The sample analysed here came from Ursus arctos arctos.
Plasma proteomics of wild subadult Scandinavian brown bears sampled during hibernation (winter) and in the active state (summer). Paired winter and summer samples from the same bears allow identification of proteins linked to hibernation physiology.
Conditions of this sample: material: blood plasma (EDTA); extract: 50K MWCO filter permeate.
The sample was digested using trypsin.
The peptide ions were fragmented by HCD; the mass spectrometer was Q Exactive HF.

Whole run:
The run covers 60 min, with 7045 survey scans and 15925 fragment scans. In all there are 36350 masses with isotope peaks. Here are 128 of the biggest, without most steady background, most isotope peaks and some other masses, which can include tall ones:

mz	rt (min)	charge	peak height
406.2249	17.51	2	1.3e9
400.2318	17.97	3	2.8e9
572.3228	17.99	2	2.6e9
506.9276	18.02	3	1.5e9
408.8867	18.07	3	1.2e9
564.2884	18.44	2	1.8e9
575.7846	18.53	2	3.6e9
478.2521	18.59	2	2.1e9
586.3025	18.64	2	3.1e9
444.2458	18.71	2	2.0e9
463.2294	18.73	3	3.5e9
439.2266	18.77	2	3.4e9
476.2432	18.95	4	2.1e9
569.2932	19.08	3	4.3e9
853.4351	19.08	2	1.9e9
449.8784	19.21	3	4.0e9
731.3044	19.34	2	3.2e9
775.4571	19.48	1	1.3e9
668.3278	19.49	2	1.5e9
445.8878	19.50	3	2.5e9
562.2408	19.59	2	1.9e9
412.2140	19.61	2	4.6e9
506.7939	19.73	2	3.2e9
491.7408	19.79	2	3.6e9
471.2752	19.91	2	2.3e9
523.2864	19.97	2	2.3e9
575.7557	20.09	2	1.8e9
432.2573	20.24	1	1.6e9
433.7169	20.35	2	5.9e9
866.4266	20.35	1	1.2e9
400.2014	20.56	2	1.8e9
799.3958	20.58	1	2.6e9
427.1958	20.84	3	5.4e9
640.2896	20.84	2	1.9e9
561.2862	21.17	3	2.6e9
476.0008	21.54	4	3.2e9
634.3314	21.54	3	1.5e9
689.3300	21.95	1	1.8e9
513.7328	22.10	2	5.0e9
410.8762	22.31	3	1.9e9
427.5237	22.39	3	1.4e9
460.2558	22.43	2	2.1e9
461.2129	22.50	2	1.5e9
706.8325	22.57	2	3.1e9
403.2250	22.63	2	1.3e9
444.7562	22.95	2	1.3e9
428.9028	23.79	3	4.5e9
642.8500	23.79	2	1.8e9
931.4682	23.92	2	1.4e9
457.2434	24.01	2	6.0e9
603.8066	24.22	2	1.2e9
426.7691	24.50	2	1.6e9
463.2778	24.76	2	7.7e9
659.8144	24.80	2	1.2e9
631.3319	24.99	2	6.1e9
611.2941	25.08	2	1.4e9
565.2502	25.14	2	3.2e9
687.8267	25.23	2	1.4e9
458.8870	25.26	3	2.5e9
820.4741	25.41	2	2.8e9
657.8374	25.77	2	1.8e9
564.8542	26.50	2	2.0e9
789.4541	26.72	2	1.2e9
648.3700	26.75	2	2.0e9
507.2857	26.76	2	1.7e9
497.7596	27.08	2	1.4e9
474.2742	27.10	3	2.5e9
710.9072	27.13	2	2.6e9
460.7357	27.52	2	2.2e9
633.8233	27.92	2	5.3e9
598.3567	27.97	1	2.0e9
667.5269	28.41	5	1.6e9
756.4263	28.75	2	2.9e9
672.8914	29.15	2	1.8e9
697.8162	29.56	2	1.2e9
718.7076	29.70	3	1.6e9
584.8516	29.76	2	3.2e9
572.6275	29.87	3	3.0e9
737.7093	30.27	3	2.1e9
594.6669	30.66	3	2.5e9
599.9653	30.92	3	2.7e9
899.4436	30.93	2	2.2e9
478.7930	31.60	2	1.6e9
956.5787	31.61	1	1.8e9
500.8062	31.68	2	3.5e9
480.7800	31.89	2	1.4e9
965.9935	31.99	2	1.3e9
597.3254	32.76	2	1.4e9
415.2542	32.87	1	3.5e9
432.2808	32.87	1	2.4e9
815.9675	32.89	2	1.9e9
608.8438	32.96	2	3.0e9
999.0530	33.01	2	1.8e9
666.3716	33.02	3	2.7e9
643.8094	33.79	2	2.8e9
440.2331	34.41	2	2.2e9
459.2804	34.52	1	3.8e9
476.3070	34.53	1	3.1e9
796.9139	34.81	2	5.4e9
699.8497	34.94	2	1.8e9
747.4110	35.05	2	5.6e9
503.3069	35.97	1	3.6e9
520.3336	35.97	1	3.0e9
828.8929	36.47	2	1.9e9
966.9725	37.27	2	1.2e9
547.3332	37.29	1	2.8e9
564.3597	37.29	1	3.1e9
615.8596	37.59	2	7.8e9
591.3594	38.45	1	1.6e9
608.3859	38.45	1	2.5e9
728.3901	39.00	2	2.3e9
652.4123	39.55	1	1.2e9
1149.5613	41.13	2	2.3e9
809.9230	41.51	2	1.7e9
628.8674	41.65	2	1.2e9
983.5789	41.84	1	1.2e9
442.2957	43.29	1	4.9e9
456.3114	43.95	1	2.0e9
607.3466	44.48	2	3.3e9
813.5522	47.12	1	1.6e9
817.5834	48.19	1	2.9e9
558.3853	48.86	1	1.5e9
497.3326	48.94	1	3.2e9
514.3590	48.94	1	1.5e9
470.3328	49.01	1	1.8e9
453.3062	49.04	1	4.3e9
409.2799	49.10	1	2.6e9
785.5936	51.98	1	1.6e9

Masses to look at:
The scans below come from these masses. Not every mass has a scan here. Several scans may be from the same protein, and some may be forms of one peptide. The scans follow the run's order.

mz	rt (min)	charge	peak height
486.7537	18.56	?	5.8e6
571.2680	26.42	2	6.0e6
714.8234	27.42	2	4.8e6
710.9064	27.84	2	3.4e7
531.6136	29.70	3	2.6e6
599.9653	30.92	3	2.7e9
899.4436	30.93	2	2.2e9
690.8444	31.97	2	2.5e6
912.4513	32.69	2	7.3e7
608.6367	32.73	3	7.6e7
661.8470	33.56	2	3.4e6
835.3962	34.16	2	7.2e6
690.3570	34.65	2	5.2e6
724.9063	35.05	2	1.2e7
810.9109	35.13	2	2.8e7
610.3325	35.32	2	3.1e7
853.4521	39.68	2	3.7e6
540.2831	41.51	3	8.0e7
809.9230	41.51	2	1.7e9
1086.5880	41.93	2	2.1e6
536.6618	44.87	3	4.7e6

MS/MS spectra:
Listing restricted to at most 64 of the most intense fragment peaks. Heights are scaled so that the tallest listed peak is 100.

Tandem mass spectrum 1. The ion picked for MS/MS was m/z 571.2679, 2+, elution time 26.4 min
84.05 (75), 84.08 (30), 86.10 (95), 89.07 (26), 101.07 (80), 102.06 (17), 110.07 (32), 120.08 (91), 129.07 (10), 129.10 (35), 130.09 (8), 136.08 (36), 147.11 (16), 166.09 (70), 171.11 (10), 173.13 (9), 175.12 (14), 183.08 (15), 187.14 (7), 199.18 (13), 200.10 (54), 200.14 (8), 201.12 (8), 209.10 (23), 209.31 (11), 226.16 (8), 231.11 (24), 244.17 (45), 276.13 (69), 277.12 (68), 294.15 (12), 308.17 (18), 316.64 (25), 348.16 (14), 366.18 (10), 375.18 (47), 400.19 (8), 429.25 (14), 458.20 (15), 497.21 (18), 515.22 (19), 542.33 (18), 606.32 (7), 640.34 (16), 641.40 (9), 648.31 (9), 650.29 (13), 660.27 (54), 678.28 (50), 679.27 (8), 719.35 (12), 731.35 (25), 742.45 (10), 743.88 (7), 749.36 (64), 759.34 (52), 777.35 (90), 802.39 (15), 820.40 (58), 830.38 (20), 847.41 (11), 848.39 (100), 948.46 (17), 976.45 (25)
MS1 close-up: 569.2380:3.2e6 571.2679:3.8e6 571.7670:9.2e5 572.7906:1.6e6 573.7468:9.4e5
Peaks accounted for: 166.09 is y1, 294.15 is y2, 400.19 is b4, 515.22 is b5, 678.28 is b6, 777.35 is b7, 848.39 is b8, 976.45 is b9, 276.13 is y2-H2O, 277.12 is y2-NH3, 348.16 is y3-NH3, 497.21 is b5-H2O, 660.27 is b6-H2O, 759.34 is b7-H2O, 830.38 is b8-H2O, 102.06 is a1, 650.29 is a6, 749.36 is a7, 820.40 is a8, 948.46 is a9, 84.05 is Imm-E-H2O, 101.07 is Imm-Q, 120.08 is Imm-F, 136.08 is Imm-Y
Hits:
  EGGRDYVAQF (prob. 99%)
Source protein: Apolipoprotein A-I (APOA1, A0A452S0P0, Ursus americanus)

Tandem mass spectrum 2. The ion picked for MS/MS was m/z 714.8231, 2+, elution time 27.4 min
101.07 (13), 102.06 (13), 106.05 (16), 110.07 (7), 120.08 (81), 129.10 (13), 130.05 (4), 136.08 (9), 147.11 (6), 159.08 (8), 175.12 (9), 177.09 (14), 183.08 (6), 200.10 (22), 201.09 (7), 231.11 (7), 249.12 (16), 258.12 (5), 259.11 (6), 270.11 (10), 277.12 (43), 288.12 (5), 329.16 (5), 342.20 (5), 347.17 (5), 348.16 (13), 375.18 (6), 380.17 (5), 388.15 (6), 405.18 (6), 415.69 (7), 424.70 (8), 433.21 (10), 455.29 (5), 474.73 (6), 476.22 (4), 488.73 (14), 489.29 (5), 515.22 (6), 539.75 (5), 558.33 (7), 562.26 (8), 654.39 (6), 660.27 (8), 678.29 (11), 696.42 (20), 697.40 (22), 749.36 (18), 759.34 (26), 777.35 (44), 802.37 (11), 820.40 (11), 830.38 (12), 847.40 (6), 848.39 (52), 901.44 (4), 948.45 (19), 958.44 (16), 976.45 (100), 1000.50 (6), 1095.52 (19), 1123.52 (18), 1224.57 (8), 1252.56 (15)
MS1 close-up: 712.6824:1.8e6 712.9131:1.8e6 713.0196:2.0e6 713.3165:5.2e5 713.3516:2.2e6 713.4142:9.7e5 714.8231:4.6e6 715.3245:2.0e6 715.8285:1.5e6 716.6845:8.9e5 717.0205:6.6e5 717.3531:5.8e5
Against scan 1, the neutral mass is about 287.11 Da heavier. The peaks in common include that scan's b5, b6, b7, b8 and b9.
Peaks accounted for: 106.05 is y1, 177.09 is y2, 515.22 is b5, 678.29 is b6, 777.35 is b7, 848.39 is b8, 424.70 is b8^2+, 976.45 is b9, 488.73 is b9^2+, 1123.52 is b10, 562.26 is b10^2+, 1252.56 is b11, 288.12 is y3-H2O, 1224.57 is y11-H2O, 660.27 is b6-H2O, 759.34 is b7-H2O, 380.17 is b7-H2O^2+, 830.38 is b8-H2O, 415.69 is b8-H2O^2+, 958.44 is b9-H2O, 102.06 is a1, 159.08 is a2, 749.36 is a7, 820.40 is a8, 948.45 is a9, 1095.52 is a10, 183.08 is internal EA-H2O, 200.10 is internal AQ, 201.09 is internal EA, 249.12 is internal FE-CO, 259.11 is internal FE-H2O, 277.12 is internal FE, 347.17 is internal AQF, 348.16 is internal FEA, 405.18 is internal QFE, 476.22 is internal AQFE, 101.07 is Imm-Q, 120.08 is Imm-F, 136.08 is Imm-Y
Hits:
  EGGRDYVAQFEAS (prob. 99%)
Source protein: Apolipoprotein A-I (APOA1, A0A452S0P0, Ursus americanus)

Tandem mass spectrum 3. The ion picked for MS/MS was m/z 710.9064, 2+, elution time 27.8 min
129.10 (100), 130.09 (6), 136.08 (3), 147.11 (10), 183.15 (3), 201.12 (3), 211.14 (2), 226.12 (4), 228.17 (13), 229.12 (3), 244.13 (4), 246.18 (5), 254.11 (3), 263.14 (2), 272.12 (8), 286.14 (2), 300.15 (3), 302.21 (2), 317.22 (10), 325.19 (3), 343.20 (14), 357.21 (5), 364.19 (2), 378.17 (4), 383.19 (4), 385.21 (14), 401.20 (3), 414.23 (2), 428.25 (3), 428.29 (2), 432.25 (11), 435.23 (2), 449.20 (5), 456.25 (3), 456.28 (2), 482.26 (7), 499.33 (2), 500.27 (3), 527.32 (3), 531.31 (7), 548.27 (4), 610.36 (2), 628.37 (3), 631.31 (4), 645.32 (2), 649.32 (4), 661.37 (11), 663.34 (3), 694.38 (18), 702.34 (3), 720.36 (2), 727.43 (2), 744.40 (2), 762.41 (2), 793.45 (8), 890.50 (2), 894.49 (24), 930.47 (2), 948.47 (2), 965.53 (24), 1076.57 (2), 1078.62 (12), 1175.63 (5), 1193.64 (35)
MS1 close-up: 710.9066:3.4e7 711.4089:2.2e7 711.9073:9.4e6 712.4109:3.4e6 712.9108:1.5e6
Peaks accounted for: 147.11 is y1, 246.18 is y2, 317.22 is y3, 432.25 is y4, 531.31 is y5, 694.38 is y6, 793.45 is y7, 894.49 is y8, 965.53 is y9, 1078.62 is y10, 1193.64 is y11, 661.37 is y12^2+, 228.17 is b2, 343.20 is b3, 456.28 is b4, 527.32 is b5, 628.37 is b6, 727.43 is b7, 890.50 is b8, 1175.63 is b11, 129.10 is y1-H2O, 130.09 is y1-NH3, 414.23 is y4-H2O, 211.14 is b2-NH3, 325.19 is b3-H2O, 610.36 is b6-H2O, 499.33 is a5, 201.12 is internal TV, 229.12 is internal DL, 244.13 is internal KD, 263.14 is internal VY, 286.14 is internal VDA, 300.15 is internal DLA, 357.21 is internal KDL, 364.19 is internal TVY, 378.17 is internal YVD, 385.21 is internal VDAV, 401.20 is internal DLAT, 428.25 is internal KDLA, 435.23 is internal ATVY, 449.20 is internal YVDA, 136.08 is Imm-Y
Hits:
  VKDLATVYVDAVK (prob. 99%)
Source protein: Apolipoprotein A-I (APOA1, A0A452S0P0, Ursus americanus)

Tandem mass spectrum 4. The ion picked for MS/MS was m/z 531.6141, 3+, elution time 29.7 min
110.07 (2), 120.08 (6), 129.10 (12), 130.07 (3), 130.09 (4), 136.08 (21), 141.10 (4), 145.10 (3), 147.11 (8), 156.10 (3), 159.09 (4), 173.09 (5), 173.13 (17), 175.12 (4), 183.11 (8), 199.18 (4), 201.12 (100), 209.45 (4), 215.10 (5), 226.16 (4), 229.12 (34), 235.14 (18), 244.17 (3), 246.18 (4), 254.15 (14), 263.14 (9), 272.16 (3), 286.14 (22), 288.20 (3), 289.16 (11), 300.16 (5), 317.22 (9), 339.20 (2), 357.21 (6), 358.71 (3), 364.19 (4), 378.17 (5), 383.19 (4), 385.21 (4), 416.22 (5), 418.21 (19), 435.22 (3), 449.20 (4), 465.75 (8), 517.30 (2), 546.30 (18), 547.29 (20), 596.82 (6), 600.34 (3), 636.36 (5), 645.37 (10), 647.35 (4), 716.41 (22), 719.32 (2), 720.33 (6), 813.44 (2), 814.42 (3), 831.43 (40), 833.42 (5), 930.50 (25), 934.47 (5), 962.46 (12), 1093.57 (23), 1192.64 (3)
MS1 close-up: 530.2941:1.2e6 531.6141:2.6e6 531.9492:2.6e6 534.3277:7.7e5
Peaks accounted for: 175.12 is y1, 289.16 is y3, 418.21 is y4, 546.30 is y5, 645.37 is y6, 716.41 is y7, 358.71 is y7^2+, 831.43 is y8, 416.22 is y8^2+, 930.50 is y9, 465.75 is y9^2+, 1093.57 is y10, 547.29 is y10^2+, 1192.64 is y11, 596.82 is y11^2+, 647.35 is y12^2+, 229.12 is b2, 300.16 is b3, 383.19 is b4-H2O, 201.12 is a2, 272.16 is a3, 145.10 is internal AT-CO, 173.09 is internal AT, 215.10 is internal VD, 235.14 is internal VY-CO, 263.14 is internal VY, 286.14 is internal VDA, 339.20 is internal VKE-H2O, 357.21 is internal VKE, 364.19 is internal TVY, 378.17 is internal YVD, 385.21 is internal VDAV, 435.22 is internal ATVY, 449.20 is internal YVDA, 136.08 is Imm-Y
Hits:
  DLATVYVDAVKEGGR (prob. 99%)
Source protein: Apolipoprotein A-I (APOA1, A0A452S0P0, Ursus americanus)

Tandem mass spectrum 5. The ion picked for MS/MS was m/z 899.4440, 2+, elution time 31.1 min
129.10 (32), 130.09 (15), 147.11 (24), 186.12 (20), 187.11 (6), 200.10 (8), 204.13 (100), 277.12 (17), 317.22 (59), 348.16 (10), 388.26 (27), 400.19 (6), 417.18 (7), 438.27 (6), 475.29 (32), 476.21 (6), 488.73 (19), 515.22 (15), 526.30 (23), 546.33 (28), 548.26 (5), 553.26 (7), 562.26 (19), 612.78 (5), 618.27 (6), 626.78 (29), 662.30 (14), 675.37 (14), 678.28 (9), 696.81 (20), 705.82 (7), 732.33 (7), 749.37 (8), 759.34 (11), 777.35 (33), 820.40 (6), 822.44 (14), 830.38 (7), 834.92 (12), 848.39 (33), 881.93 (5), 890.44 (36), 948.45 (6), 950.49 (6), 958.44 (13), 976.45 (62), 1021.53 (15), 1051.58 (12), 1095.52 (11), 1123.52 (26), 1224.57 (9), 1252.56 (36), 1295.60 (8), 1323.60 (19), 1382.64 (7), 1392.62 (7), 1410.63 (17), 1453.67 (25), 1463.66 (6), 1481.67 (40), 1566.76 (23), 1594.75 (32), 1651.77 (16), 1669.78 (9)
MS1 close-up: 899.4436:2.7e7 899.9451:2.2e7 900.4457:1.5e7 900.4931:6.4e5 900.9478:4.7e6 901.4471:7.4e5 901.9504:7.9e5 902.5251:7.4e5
Against scan 2, this peptide measures about 369.24 Da heavier. Recurring here: that scan's b6, b7, b8, b9, b9^2+, b10, b10^2+ and b11. Shifted by that mass: that scan's y1 to 475.29 (y5 here), y2 to 546.33 (y6 here).
Peaks accounted for: 147.11 is y1, 204.13 is y2, 317.22 is y3, 388.26 is y4, 475.29 is y5, 546.33 is y6, 675.37 is y7, 822.44 is y8, 950.49 is y9, 1021.53 is y10, 834.92 is y16^2+, 400.19 is b4, 515.22 is b5, 678.28 is b6, 777.35 is b7, 848.39 is b8, 976.45 is b9, 488.73 is b9^2+, 1123.52 is b10, 562.26 is b10^2+, 1252.56 is b11, 626.78 is b11^2+, 1323.60 is b12, 662.30 is b12^2+, 1410.63 is b13, 705.82 is b13^2+, 1481.67 is b14, 1594.75 is b15, 1651.77 is b16, 129.10 is y1-H2O, 130.09 is y1-NH3, 186.12 is y2-H2O, 187.11 is y2-NH3, 759.34 is b7-H2O, 830.38 is b8-H2O, 958.44 is b9-H2O, 553.26 is b10-H2O^2+, 618.27 is b11-NH3^2+, 1392.62 is b13-H2O, 696.81 is b13-H2O^2+, 1463.66 is b14-H2O, 732.33 is b14-H2O^2+, 820.40 is a8, 948.45 is a9, 1095.52 is a10, 1224.57 is a11, 1295.60 is a12, 1382.64 is a13, 1453.67 is a14, 1566.76 is a15, 890.44 is p-H2O^2+, 200.10 is internal AQ, 277.12 is internal FE, 348.16 is internal FEA, 476.21 is internal AQFE
Hits:
  EGGRDYVAQFEASALGK (prob. 99%)
Source protein: Apolipoprotein A-I (APOA1, A0A452S0P0, Ursus americanus)

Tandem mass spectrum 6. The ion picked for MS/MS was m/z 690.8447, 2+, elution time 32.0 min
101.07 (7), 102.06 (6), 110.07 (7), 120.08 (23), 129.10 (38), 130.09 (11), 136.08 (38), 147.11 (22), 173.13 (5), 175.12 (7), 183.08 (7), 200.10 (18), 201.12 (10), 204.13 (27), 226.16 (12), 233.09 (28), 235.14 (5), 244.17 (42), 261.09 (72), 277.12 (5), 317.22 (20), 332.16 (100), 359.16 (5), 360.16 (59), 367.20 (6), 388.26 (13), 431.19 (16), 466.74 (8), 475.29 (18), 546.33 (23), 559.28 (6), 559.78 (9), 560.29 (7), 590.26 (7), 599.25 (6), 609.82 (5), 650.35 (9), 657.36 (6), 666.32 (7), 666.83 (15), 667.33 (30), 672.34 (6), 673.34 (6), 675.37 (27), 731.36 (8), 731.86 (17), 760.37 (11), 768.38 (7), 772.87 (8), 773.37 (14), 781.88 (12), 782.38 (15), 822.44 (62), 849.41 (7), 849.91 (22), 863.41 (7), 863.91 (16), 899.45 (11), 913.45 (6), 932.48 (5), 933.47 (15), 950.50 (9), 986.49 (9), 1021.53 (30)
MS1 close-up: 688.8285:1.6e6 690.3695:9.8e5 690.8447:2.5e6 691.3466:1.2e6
Compared with scan 5, this peptide measures about 417.20 Da lighter. Recurring here: scan 5's y3, y4, y5, y6, y7, y8, y9 and y10. Moved by the same mass: scan 5's b6 to 261.09 (b2 here), b7 to 360.16 (b3 here), b8 to 431.19 (b4 here).
Peaks accounted for: 147.11 is y1, 204.13 is y2, 317.22 is y3, 388.26 is y4, 475.29 is y5, 546.33 is y6, 675.37 is y7, 822.44 is y8, 950.50 is y9, 1021.53 is y10, 261.09 is b2, 360.16 is b3, 431.19 is b4, 129.10 is y1-H2O, 130.09 is y1-NH3, 657.36 is y7-H2O, 932.48 is y9-H2O, 933.47 is y9-NH3, 466.74 is y9-H2O^2+, 233.09 is a2, 332.16 is a3, 200.10 is internal AQ, 277.12 is internal FE, 101.07 is Imm-Q, 102.06 is Imm-E, 120.08 is Imm-F, 136.08 is Imm-Y
Hits:
  D(-h2o)YVAQFEASALGK (prob. 90%)
Source protein: Apolipoprotein A-I (APOA1, A0A452S0P0, Ursus americanus)

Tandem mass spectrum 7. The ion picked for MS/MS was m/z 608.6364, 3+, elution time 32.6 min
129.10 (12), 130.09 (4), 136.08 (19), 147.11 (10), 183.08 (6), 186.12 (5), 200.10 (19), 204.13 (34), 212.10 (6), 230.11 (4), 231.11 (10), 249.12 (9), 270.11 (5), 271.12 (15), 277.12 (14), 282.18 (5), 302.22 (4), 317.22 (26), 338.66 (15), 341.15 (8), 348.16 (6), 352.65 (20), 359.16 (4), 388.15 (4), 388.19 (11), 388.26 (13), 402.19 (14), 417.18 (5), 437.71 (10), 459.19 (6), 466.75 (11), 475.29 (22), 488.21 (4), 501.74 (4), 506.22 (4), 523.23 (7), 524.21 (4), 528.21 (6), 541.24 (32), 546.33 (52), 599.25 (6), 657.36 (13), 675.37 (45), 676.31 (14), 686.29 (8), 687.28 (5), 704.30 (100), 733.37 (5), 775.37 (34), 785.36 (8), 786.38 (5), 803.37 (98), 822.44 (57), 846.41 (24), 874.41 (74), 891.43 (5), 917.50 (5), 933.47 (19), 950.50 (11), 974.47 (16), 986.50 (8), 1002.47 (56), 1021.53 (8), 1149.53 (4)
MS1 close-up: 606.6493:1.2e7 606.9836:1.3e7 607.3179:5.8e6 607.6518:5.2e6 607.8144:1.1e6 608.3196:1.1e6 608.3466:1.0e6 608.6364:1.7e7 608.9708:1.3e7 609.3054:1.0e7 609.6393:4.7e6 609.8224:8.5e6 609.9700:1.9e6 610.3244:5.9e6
Against scan 5, this peptide measures about 26.01 Da heavier. Recurring here: that scan's y3, y4, y5, y6, y7, y8, y9 and y10. Moved by the same mass: scan 5's b5 to 541.24, b6 to 704.30, b7 to 803.37, b8 to 874.41, b9 to 1002.47.
Peaks accounted for: 147.11 is y1, 204.13 is y2, 317.22 is y3, 388.26 is y4, 475.29 is y5, 546.33 is y6, 675.37 is y7, 822.44 is y8, 950.50 is y9, 1021.53 is y10, 270.11 is b3, 541.24 is b5, 271.12 is b5^2+, 704.30 is b6, 352.65 is b6^2+, 803.37 is b7, 402.19 is b7^2+, 874.41 is b8, 437.71 is b8^2+, 1002.47 is b9, 501.74 is b9^2+, 1149.53 is b10, 129.10 is y1-H2O, 130.09 is y1-NH3, 186.12 is y2-H2O, 657.36 is y7-H2O, 933.47 is y9-NH3, 466.75 is y9-H2O^2+, 523.23 is b5-H2O, 524.21 is b5-NH3, 686.29 is b6-H2O, 785.36 is b7-H2O, 676.31 is a6, 775.37 is a7, 846.41 is a8, 974.47 is a9, 200.10 is internal AQ, 212.10 is internal ASA-H2O, 230.11 is internal ASA, 249.12 is internal FE-CO, 277.12 is internal FE, 348.16 is internal FEA, 359.16 is internal EASA, 136.08 is Imm-Y
Hits:
  (+26)-EGGRDYVAQFEASALGK (prob. 85%)
  something else (prob. 15%)
Source protein: Apolipoprotein A-I (APOA1, A0A452S0P0, Ursus americanus)

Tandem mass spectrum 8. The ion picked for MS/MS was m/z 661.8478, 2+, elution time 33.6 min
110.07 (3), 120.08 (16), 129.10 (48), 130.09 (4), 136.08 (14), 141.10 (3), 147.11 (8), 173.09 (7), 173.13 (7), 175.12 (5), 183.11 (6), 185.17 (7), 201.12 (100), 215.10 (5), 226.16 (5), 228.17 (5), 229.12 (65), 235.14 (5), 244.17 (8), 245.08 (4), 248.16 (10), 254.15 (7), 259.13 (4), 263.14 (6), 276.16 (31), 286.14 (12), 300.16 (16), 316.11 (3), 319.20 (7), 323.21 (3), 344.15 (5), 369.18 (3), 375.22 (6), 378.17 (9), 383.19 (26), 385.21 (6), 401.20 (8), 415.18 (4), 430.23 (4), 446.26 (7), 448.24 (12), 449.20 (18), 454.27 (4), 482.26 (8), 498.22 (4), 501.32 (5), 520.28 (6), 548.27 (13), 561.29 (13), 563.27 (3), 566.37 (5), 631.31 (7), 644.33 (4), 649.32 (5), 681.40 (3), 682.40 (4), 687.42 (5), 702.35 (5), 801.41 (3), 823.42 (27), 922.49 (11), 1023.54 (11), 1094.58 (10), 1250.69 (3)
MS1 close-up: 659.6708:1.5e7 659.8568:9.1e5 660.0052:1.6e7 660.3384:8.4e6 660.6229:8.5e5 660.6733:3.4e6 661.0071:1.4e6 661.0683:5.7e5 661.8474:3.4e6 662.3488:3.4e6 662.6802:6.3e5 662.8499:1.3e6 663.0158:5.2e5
Relative to scan 4, this peptide measures about 270.14 Da lighter. Recurring here: that scan's b2 and b3. Moved by the same mass: that scan's y5 to 276.16 (y2 here), y6 to 375.22 (y3 here), y7 to 446.26 (y4 here), y8 to 561.29 (y5 here), y10 to 823.42 (y7 here).
Peaks accounted for: 276.16 is y2, 375.22 is y3, 446.26 is y4, 561.29 is y5, 823.42 is y7, 922.49 is y8, 1023.54 is y9, 1094.58 is y10, 229.12 is b2, 300.16 is b3, 401.20 is b4, 259.13 is y2-NH3, 383.19 is b4-H2O, 482.26 is b5-H2O, 201.12 is a2, 173.09 is internal AT, 215.10 is internal VD, 228.17 is internal VK, 235.14 is internal VY-CO, 263.14 is internal VY, 286.14 is internal VDA, 378.17 is internal YVD, 385.21 is internal VDAV, 449.20 is internal YVDA, 136.08 is Imm-Y
Hits:
  DLATVYVDAVKE (prob. 99%)
Source protein: Apolipoprotein A-I (APOA1, A0A452S0P0, Ursus americanus)

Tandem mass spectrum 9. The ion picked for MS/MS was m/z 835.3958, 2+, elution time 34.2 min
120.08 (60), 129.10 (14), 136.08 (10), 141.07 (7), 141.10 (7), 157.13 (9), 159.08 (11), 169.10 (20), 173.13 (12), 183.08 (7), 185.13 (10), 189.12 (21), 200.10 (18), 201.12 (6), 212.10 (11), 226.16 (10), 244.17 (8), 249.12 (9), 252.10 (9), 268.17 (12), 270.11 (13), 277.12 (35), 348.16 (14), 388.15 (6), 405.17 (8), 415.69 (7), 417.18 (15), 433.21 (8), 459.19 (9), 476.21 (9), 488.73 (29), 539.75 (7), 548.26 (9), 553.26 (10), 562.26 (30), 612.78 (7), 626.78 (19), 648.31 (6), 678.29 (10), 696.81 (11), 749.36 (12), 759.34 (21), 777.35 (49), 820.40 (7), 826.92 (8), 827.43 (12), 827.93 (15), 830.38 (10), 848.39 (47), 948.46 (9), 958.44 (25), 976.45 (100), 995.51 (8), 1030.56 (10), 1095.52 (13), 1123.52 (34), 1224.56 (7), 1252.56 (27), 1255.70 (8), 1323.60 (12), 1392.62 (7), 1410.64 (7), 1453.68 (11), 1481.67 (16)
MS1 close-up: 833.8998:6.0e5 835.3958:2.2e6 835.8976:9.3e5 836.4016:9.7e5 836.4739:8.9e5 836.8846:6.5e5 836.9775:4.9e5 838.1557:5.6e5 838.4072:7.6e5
Against scan 5, the neutral mass is about 128.10 Da lighter. Recurring here: that scan's b9^2+, b10, b10^2+, b11, b11^2+, b12, b13 and b14. Moved by the same mass: scan 5's y3 to 189.12 (y2 here).
Peaks accounted for: 189.12 is y2, 678.29 is b6, 777.35 is b7, 848.39 is b8, 976.45 is b9, 488.73 is b9^2+, 1123.52 is b10, 562.26 is b10^2+, 1252.56 is b11, 626.78 is b11^2+, 1323.60 is b12, 1410.64 is b13, 1481.67 is b14, 759.34 is b7-H2O, 830.38 is b8-H2O, 415.69 is b8-H2O^2+, 958.44 is b9-H2O, 553.26 is b10-H2O^2+, 1392.62 is b13-H2O, 696.81 is b13-H2O^2+, 159.08 is a2, 749.36 is a7, 820.40 is a8, 948.46 is a9, 1095.52 is a10, 1224.56 is a11, 1453.68 is a14, 157.13 is internal AL-CO, 185.13 is internal AL, 200.10 is internal AQ, 249.12 is internal FE-CO, 277.12 is internal FE, 348.16 is internal FEA, 405.17 is internal QFE, 476.21 is internal AQFE, 120.08 is Imm-F, 136.08 is Imm-Y
Hits:
  EGGRDYVAQFEASALG (prob. 99%)
Source protein: Apolipoprotein A-I (APOA1, A0A452S0P0, Ursus americanus)

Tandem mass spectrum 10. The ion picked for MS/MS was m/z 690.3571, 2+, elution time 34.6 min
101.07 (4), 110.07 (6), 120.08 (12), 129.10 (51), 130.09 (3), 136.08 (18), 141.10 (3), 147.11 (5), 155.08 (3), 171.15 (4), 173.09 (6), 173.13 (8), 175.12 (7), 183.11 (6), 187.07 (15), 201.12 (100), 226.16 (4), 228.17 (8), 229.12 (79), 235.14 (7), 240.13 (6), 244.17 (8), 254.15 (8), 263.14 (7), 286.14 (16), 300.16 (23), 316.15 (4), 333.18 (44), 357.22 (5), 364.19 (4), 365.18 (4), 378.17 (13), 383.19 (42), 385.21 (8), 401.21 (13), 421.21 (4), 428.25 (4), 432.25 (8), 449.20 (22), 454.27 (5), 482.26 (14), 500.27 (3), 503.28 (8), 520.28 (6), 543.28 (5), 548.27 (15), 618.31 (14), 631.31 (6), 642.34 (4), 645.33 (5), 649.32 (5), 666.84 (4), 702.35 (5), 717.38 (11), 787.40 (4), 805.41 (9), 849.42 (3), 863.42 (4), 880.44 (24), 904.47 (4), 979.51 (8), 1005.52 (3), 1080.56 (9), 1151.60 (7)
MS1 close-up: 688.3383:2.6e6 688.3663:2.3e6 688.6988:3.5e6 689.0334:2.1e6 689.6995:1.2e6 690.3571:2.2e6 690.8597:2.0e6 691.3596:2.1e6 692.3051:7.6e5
Against scan 8, this peptide measures about 57.02 Da heavier. Recurring here: that scan's b2, b3 and b4. Moved by the same mass: that scan's y2 to 333.18 (y3 here), y3 to 432.25 (y4 here), y4 to 503.28 (y5 here), y5 to 618.31 (y6 here), y7 to 880.44 (y8 here).
Peaks accounted for: 333.18 is y3, 432.25 is y4, 503.28 is y5, 618.31 is y6, 717.38 is y7, 880.44 is y8, 979.51 is y9, 1080.56 is y10, 1151.60 is y11, 229.12 is b2, 300.16 is b3, 401.21 is b4, 500.27 is b5, 187.07 is y2-H2O, 316.15 is y3-NH3, 863.42 is y8-NH3, 383.19 is b4-H2O, 482.26 is b5-H2O, 645.33 is b6-H2O, 201.12 is a2, 155.08 is internal AT-H2O, 173.09 is internal AT, 228.17 is internal VK, 235.14 is internal VY-CO, 263.14 is internal VY, 286.14 is internal VDA, 364.19 is internal TVY, 378.17 is internal YVD, 385.21 is internal VDAV, 428.25 is internal AVKE, 449.20 is internal YVDA, 136.08 is Imm-Y
Hits:
  DLATVYVDAVKEG (prob. 99%)
Source protein: Apolipoprotein A-I (APOA1, A0A452S0P0, Ursus americanus)

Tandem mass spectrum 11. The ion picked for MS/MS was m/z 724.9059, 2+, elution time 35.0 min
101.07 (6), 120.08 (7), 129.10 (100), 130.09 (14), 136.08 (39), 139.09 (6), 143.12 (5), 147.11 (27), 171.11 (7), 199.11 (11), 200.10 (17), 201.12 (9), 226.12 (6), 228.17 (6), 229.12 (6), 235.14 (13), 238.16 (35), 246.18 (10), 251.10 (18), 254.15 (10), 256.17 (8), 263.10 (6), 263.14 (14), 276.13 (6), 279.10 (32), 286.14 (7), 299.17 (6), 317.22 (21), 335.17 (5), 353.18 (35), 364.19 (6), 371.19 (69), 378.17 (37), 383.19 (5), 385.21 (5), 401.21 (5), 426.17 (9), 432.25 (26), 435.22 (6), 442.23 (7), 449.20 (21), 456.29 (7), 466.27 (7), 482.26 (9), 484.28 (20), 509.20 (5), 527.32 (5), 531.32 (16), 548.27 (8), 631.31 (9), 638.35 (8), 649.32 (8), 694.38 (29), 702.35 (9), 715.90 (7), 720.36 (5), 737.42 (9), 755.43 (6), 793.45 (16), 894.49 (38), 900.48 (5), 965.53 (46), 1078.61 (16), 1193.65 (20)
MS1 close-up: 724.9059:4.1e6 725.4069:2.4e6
Relative to scan 3, the neutral mass is about 28.00 Da heavier. The peaks in common include that scan's y4, y5, y6, y7, y8, y9, y10 and y11. Shifted by that mass: that scan's b2 to 256.17, b3 to 371.19, b4 to 484.28, b7 to 755.43.
Peaks accounted for: 147.11 is y1, 246.18 is y2, 317.22 is y3, 432.25 is y4, 531.32 is y5, 694.38 is y6, 793.45 is y7, 894.49 is y8, 965.53 is y9, 1078.61 is y10, 1193.65 is y11, 256.17 is b2, 371.19 is b3, 484.28 is b4, 755.43 is b7, 129.10 is y1-H2O, 130.09 is y1-NH3, 238.16 is b2-H2O, 353.18 is b3-H2O, 466.27 is b4-H2O, 638.35 is b6-H2O, 737.42 is b7-H2O, 900.48 is b8-H2O, 228.17 is a2, 456.29 is a4, 715.90 is p-H2O^2+, 143.12 is internal AV-CO, 171.11 is internal AV, 201.12 is internal TV, 229.12 is internal DL, 235.14 is internal VY-CO, 263.14 is internal VY, 286.14 is internal VDA, 364.19 is internal TVY, 378.17 is internal YVD, 385.21 is internal VDAV, 401.21 is internal DLAT, 449.20 is internal YVDA, 136.08 is Imm-Y
Hits:
  (fo)-VKDLATVYVDAVK (prob. 90%)
Source protein: Apolipoprotein A-I (APOA1, A0A452S0P0, Ursus americanus)

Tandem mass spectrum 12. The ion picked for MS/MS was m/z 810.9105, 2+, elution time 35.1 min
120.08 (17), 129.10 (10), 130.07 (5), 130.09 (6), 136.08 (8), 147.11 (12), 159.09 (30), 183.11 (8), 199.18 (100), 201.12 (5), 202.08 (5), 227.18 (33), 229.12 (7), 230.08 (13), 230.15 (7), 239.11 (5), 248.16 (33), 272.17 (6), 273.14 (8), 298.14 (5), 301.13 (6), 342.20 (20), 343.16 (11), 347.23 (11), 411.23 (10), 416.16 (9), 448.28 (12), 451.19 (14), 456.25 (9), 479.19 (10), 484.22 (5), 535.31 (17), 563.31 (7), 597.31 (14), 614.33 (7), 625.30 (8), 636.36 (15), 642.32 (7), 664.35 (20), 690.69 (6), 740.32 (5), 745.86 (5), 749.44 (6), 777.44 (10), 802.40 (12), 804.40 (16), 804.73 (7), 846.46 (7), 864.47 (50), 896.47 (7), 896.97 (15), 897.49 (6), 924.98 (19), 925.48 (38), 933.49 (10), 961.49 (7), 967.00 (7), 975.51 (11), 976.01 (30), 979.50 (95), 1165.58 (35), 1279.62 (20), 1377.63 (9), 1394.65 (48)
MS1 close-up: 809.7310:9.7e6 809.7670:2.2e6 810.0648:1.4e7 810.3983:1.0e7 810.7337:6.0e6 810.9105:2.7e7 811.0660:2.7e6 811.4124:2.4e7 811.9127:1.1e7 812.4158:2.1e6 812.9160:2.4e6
Peaks accounted for: 147.11 is y1, 248.16 is y2, 347.23 is y3, 448.28 is y4, 535.31 is y5, 636.36 is y6, 749.44 is y7, 864.47 is y8, 979.50 is y9, 1165.58 is y10, 1279.62 is y11, 1394.65 is y12, 227.18 is b2, 342.20 is b3, 456.25 is b4, 642.32 is b5, 129.10 is y1-H2O, 130.09 is y1-NH3, 230.15 is y2-H2O, 846.46 is y8-H2O, 961.49 is y9-H2O, 1377.63 is y12-NH3, 745.86 is y13-NH3^2+, 625.30 is b5-NH3, 740.32 is b6-NH3, 199.18 is a2, 614.33 is a5, 802.40 is p-NH3^2+, 183.11 is internal TV-H2O, 201.12 is internal TV, 202.08 is internal DN-CO, 229.12 is internal LD, 230.08 is internal DN, 273.14 is internal NW-CO, 301.13 is internal NW, 343.16 is internal LDN, 416.16 is internal DNW, 159.09 is Imm-W
Hits:
  LLDNWDS(fo)LTSTVTK (prob. 50%)
  LLDNWDSLT(fo)STVTK (prob. 25%)
  LLDNWDSLTS(fo)TVTK (prob. 15%)
The peaks do not settle the modification site.
Source protein: Apolipoprotein A-I (APOA1, A0A452S0P0, Ursus americanus)

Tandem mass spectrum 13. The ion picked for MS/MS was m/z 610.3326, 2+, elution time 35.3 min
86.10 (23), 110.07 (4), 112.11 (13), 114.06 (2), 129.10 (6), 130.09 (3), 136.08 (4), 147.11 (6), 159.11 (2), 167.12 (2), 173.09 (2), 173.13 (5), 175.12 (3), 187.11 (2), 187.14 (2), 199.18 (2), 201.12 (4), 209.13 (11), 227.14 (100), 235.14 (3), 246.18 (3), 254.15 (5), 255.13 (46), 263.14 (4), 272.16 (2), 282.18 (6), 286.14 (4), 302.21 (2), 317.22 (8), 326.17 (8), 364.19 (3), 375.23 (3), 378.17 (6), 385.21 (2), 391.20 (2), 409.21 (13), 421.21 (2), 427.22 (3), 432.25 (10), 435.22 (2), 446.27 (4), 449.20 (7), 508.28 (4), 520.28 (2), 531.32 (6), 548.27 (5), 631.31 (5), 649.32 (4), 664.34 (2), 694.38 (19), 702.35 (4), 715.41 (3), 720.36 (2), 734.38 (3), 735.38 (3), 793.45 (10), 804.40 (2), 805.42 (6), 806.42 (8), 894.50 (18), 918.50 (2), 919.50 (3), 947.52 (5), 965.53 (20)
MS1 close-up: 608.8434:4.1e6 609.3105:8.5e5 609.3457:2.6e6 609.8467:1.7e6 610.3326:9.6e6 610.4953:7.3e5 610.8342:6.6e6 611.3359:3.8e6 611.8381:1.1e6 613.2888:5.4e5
Compared with scan 3, the neutral mass is about 201.15 Da lighter. The peaks in common include scan 3's y2, y3, y4, y5, y6, y7, y8 and y9. Shifted by that mass: that scan's b4 to 255.13 (b2 here), b5 to 326.17 (b3 here), b6 to 427.22 (b4 here).
Peaks accounted for: 147.11 is y1, 246.18 is y2, 317.22 is y3, 432.25 is y4, 531.32 is y5, 694.38 is y6, 793.45 is y7, 894.50 is y8, 965.53 is y9, 255.13 is b2, 326.17 is b3, 427.22 is b4, 129.10 is y1-H2O, 130.09 is y1-NH3, 947.52 is y9-H2O, 409.21 is b4-H2O, 508.28 is b5-H2O, 114.06 is a1, 227.14 is a2, 173.09 is internal AT, 173.13 is internal TV-CO, 201.12 is internal TV, 235.14 is internal VY-CO, 254.15 is internal ATV-H2O, 263.14 is internal VY, 272.16 is internal ATV, 286.14 is internal VDA, 364.19 is internal TVY, 378.17 is internal YVD, 385.21 is internal VDAV, 449.20 is internal YVDA, 86.10 is Imm-L/I, 136.08 is Imm-Y
Hits:
  (+26)-DLATVYVDAVK (prob. 80%)
  something else (prob. 20%)
Source protein: Apolipoprotein A-I (APOA1, A0A452S0P0, Ursus americanus), if the peptide is right

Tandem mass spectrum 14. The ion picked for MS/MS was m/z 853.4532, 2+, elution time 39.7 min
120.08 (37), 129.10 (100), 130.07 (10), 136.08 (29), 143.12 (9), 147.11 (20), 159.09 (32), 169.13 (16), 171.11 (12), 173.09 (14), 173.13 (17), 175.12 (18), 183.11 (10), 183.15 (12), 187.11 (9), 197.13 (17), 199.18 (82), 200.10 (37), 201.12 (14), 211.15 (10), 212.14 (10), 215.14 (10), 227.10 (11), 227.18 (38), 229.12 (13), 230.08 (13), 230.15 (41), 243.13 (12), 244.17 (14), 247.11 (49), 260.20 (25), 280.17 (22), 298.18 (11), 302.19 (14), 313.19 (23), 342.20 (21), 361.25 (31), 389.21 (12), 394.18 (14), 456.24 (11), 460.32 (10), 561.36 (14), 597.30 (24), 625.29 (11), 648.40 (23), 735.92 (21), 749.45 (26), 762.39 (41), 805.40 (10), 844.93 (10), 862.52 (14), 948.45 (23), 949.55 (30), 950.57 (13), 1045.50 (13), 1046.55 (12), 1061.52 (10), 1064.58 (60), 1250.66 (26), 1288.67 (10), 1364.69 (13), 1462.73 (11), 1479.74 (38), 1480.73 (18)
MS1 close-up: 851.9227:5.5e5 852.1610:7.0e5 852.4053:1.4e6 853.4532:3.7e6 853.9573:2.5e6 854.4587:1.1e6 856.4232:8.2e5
Peaks accounted for: 260.20 is y2, 361.25 is y3, 460.32 is y4, 561.36 is y5, 648.40 is y6, 749.45 is y7, 862.52 is y8, 949.55 is y9, 1064.58 is y10, 1250.66 is y11, 1364.69 is y12, 1479.74 is y13, 227.18 is b2, 342.20 is b3, 456.24 is b4, 1046.55 is y10-H2O, 1462.73 is y13-NH3, 625.29 is b5-NH3, 199.18 is a2, 844.93 is p-NH3^2+, 389.21 is internal SLTS, 159.09 is Imm-W
Hits:
  LLDNWDSLTSTVTKL (prob. 99%)
Source protein: Apolipoprotein A-I (APOA1, A0A452S0P0, Ursus americanus)

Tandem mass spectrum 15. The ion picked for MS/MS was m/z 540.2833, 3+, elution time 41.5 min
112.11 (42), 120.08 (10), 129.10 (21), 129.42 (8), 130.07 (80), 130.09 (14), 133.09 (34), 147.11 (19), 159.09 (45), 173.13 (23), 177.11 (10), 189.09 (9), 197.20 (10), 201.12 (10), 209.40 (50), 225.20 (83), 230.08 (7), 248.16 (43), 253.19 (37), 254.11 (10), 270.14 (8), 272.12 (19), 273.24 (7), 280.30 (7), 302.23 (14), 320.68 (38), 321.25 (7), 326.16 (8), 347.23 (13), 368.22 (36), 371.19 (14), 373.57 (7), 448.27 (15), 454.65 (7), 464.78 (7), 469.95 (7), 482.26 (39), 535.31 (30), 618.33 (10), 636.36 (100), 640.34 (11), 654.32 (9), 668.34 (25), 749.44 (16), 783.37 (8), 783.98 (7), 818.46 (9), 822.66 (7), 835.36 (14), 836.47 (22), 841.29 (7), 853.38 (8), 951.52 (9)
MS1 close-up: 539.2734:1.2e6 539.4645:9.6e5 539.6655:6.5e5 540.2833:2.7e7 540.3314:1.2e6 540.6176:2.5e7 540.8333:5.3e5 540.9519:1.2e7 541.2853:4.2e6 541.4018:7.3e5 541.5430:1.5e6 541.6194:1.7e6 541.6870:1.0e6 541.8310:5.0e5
Peaks accounted for: 147.11 is y1, 248.16 is y2, 347.23 is y3, 448.27 is y4, 535.31 is y5, 636.36 is y6, 749.44 is y7, 836.47 is y8, 951.52 is y9, 253.19 is b2, 368.22 is b3, 482.26 is b4, 668.34 is b5, 783.37 is b6, 129.10 is y1-H2O, 130.09 is y1-NH3, 818.46 is y8-H2O, 853.38 is b7-NH3, 112.11 is a1, 225.20 is a2, 640.34 is a5, 173.13 is internal SL-CO, 189.09 is internal TS, 201.12 is internal SL, 230.08 is internal DN, 159.09 is Imm-W
Hits:
  (+26)-LLDNWDSLTSTVTK (prob. 90%)
Source protein: Apolipoprotein A-I (APOA1, A0A452S0P0, Ursus americanus)

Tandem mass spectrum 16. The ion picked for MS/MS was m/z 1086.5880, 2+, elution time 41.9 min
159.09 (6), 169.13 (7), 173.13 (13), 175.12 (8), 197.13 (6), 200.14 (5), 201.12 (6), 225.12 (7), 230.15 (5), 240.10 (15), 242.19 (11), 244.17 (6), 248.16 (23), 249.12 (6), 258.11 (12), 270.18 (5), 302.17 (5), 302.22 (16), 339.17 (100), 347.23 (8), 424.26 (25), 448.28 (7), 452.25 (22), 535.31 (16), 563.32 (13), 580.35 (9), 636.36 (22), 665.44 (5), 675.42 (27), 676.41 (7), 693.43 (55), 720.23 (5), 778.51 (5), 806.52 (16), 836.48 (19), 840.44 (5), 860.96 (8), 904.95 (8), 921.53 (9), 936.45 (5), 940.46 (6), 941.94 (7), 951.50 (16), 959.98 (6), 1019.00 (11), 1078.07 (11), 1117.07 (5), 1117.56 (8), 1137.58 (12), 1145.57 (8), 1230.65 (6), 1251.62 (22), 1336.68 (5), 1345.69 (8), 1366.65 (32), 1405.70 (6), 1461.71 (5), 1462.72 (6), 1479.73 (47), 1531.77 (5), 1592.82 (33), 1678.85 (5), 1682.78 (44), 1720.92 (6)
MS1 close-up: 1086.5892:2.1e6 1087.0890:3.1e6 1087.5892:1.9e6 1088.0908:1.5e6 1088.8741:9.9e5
Compared with scan 15, this peptide measures about 553.33 Da heavier. Shared peaks include scan 15's y2, y3, y4, y5, y6, y8 and y9. Moved by the same mass: scan 15's b2 to 806.52 (b7 here), b3 to 921.53 (b8 here), b6 to 1336.68 (b11 here).
Peaks accounted for: 248.16 is y2, 347.23 is y3, 448.28 is y4, 535.31 is y5, 636.36 is y6, 836.48 is y8, 951.50 is y9, 1137.58 is y10, 1251.62 is y11, 1366.65 is y12, 1479.73 is y13, 1592.82 is y14, 1720.92 is y15, 860.96 is y15^2+, 225.12 is b2, 339.17 is b3, 452.25 is b4, 580.35 is b5, 693.43 is b6, 806.52 is b7, 921.53 is b8, 1336.68 is b11, 230.15 is y2-H2O, 1461.71 is y13-H2O, 1462.72 is y13-NH3, 563.32 is b5-NH3, 675.42 is b6-H2O, 1405.70 is b12-H2O, 904.95 is b16-NH3^2+, 197.13 is a2, 424.26 is a4, 665.44 is a6, 1078.07 is p-NH3^2+, 173.13 is internal SL-CO, 201.12 is internal SL, 242.19 is internal LK, 159.09 is Imm-W
Hits:
  (pyro)-QLNLKLLDNWDSLTSTVTK (prob. 99%)
Source protein: Apolipoprotein A-I (APOA1, A0A452S0P0, Ursus americanus)

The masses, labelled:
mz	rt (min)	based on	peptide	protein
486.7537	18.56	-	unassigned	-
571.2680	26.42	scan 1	EGGRDYVAQF	APOA1
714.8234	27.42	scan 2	EGGRDYVAQFEAS	APOA1
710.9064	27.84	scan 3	VKDLATVYVDAVK	APOA1
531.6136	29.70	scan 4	DLATVYVDAVKEGGR	APOA1
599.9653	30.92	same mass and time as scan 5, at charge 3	EGGRDYVAQFEASALGK	APOA1
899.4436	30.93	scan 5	EGGRDYVAQFEASALGK	APOA1
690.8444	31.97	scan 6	D(-h2o)YVAQFEASALGK	APOA1
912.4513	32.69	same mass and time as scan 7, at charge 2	(+26)-EGGRDYVAQFEASALGK	APOA1
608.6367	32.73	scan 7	(+26)-EGGRDYVAQFEASALGK	APOA1
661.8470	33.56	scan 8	DLATVYVDAVKE	APOA1
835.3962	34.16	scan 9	EGGRDYVAQFEASALG	APOA1
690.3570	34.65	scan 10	DLATVYVDAVKEG	APOA1
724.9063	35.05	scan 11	(fo)-VKDLATVYVDAVK	APOA1
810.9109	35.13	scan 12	LLDNWDS(fo)LTSTVTK (site uncertain)	APOA1
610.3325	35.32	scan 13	(+26)-DLATVYVDAVK (uncertain)	APOA1, if the peptide is right
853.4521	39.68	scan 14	LLDNWDSLTSTVTKL	APOA1
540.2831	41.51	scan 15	(+26)-LLDNWDSLTSTVTK	APOA1
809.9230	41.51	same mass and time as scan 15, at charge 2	(+26)-LLDNWDSLTSTVTK	APOA1
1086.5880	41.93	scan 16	(pyro)-QLNLKLLDNWDSLTSTVTK	APOA1
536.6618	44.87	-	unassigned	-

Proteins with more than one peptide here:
- Scans 1, 2, 3, 4, 5, 6, 7, 8, 9, 10, 11, 12, 14, 15 and 16: 12 peptides of Apolipoprotein A-I (APOA1, A0A452S0P0, Ursus americanus). These scans cover residues 34-83 of its 266 residues. Scan 13 may belong here too.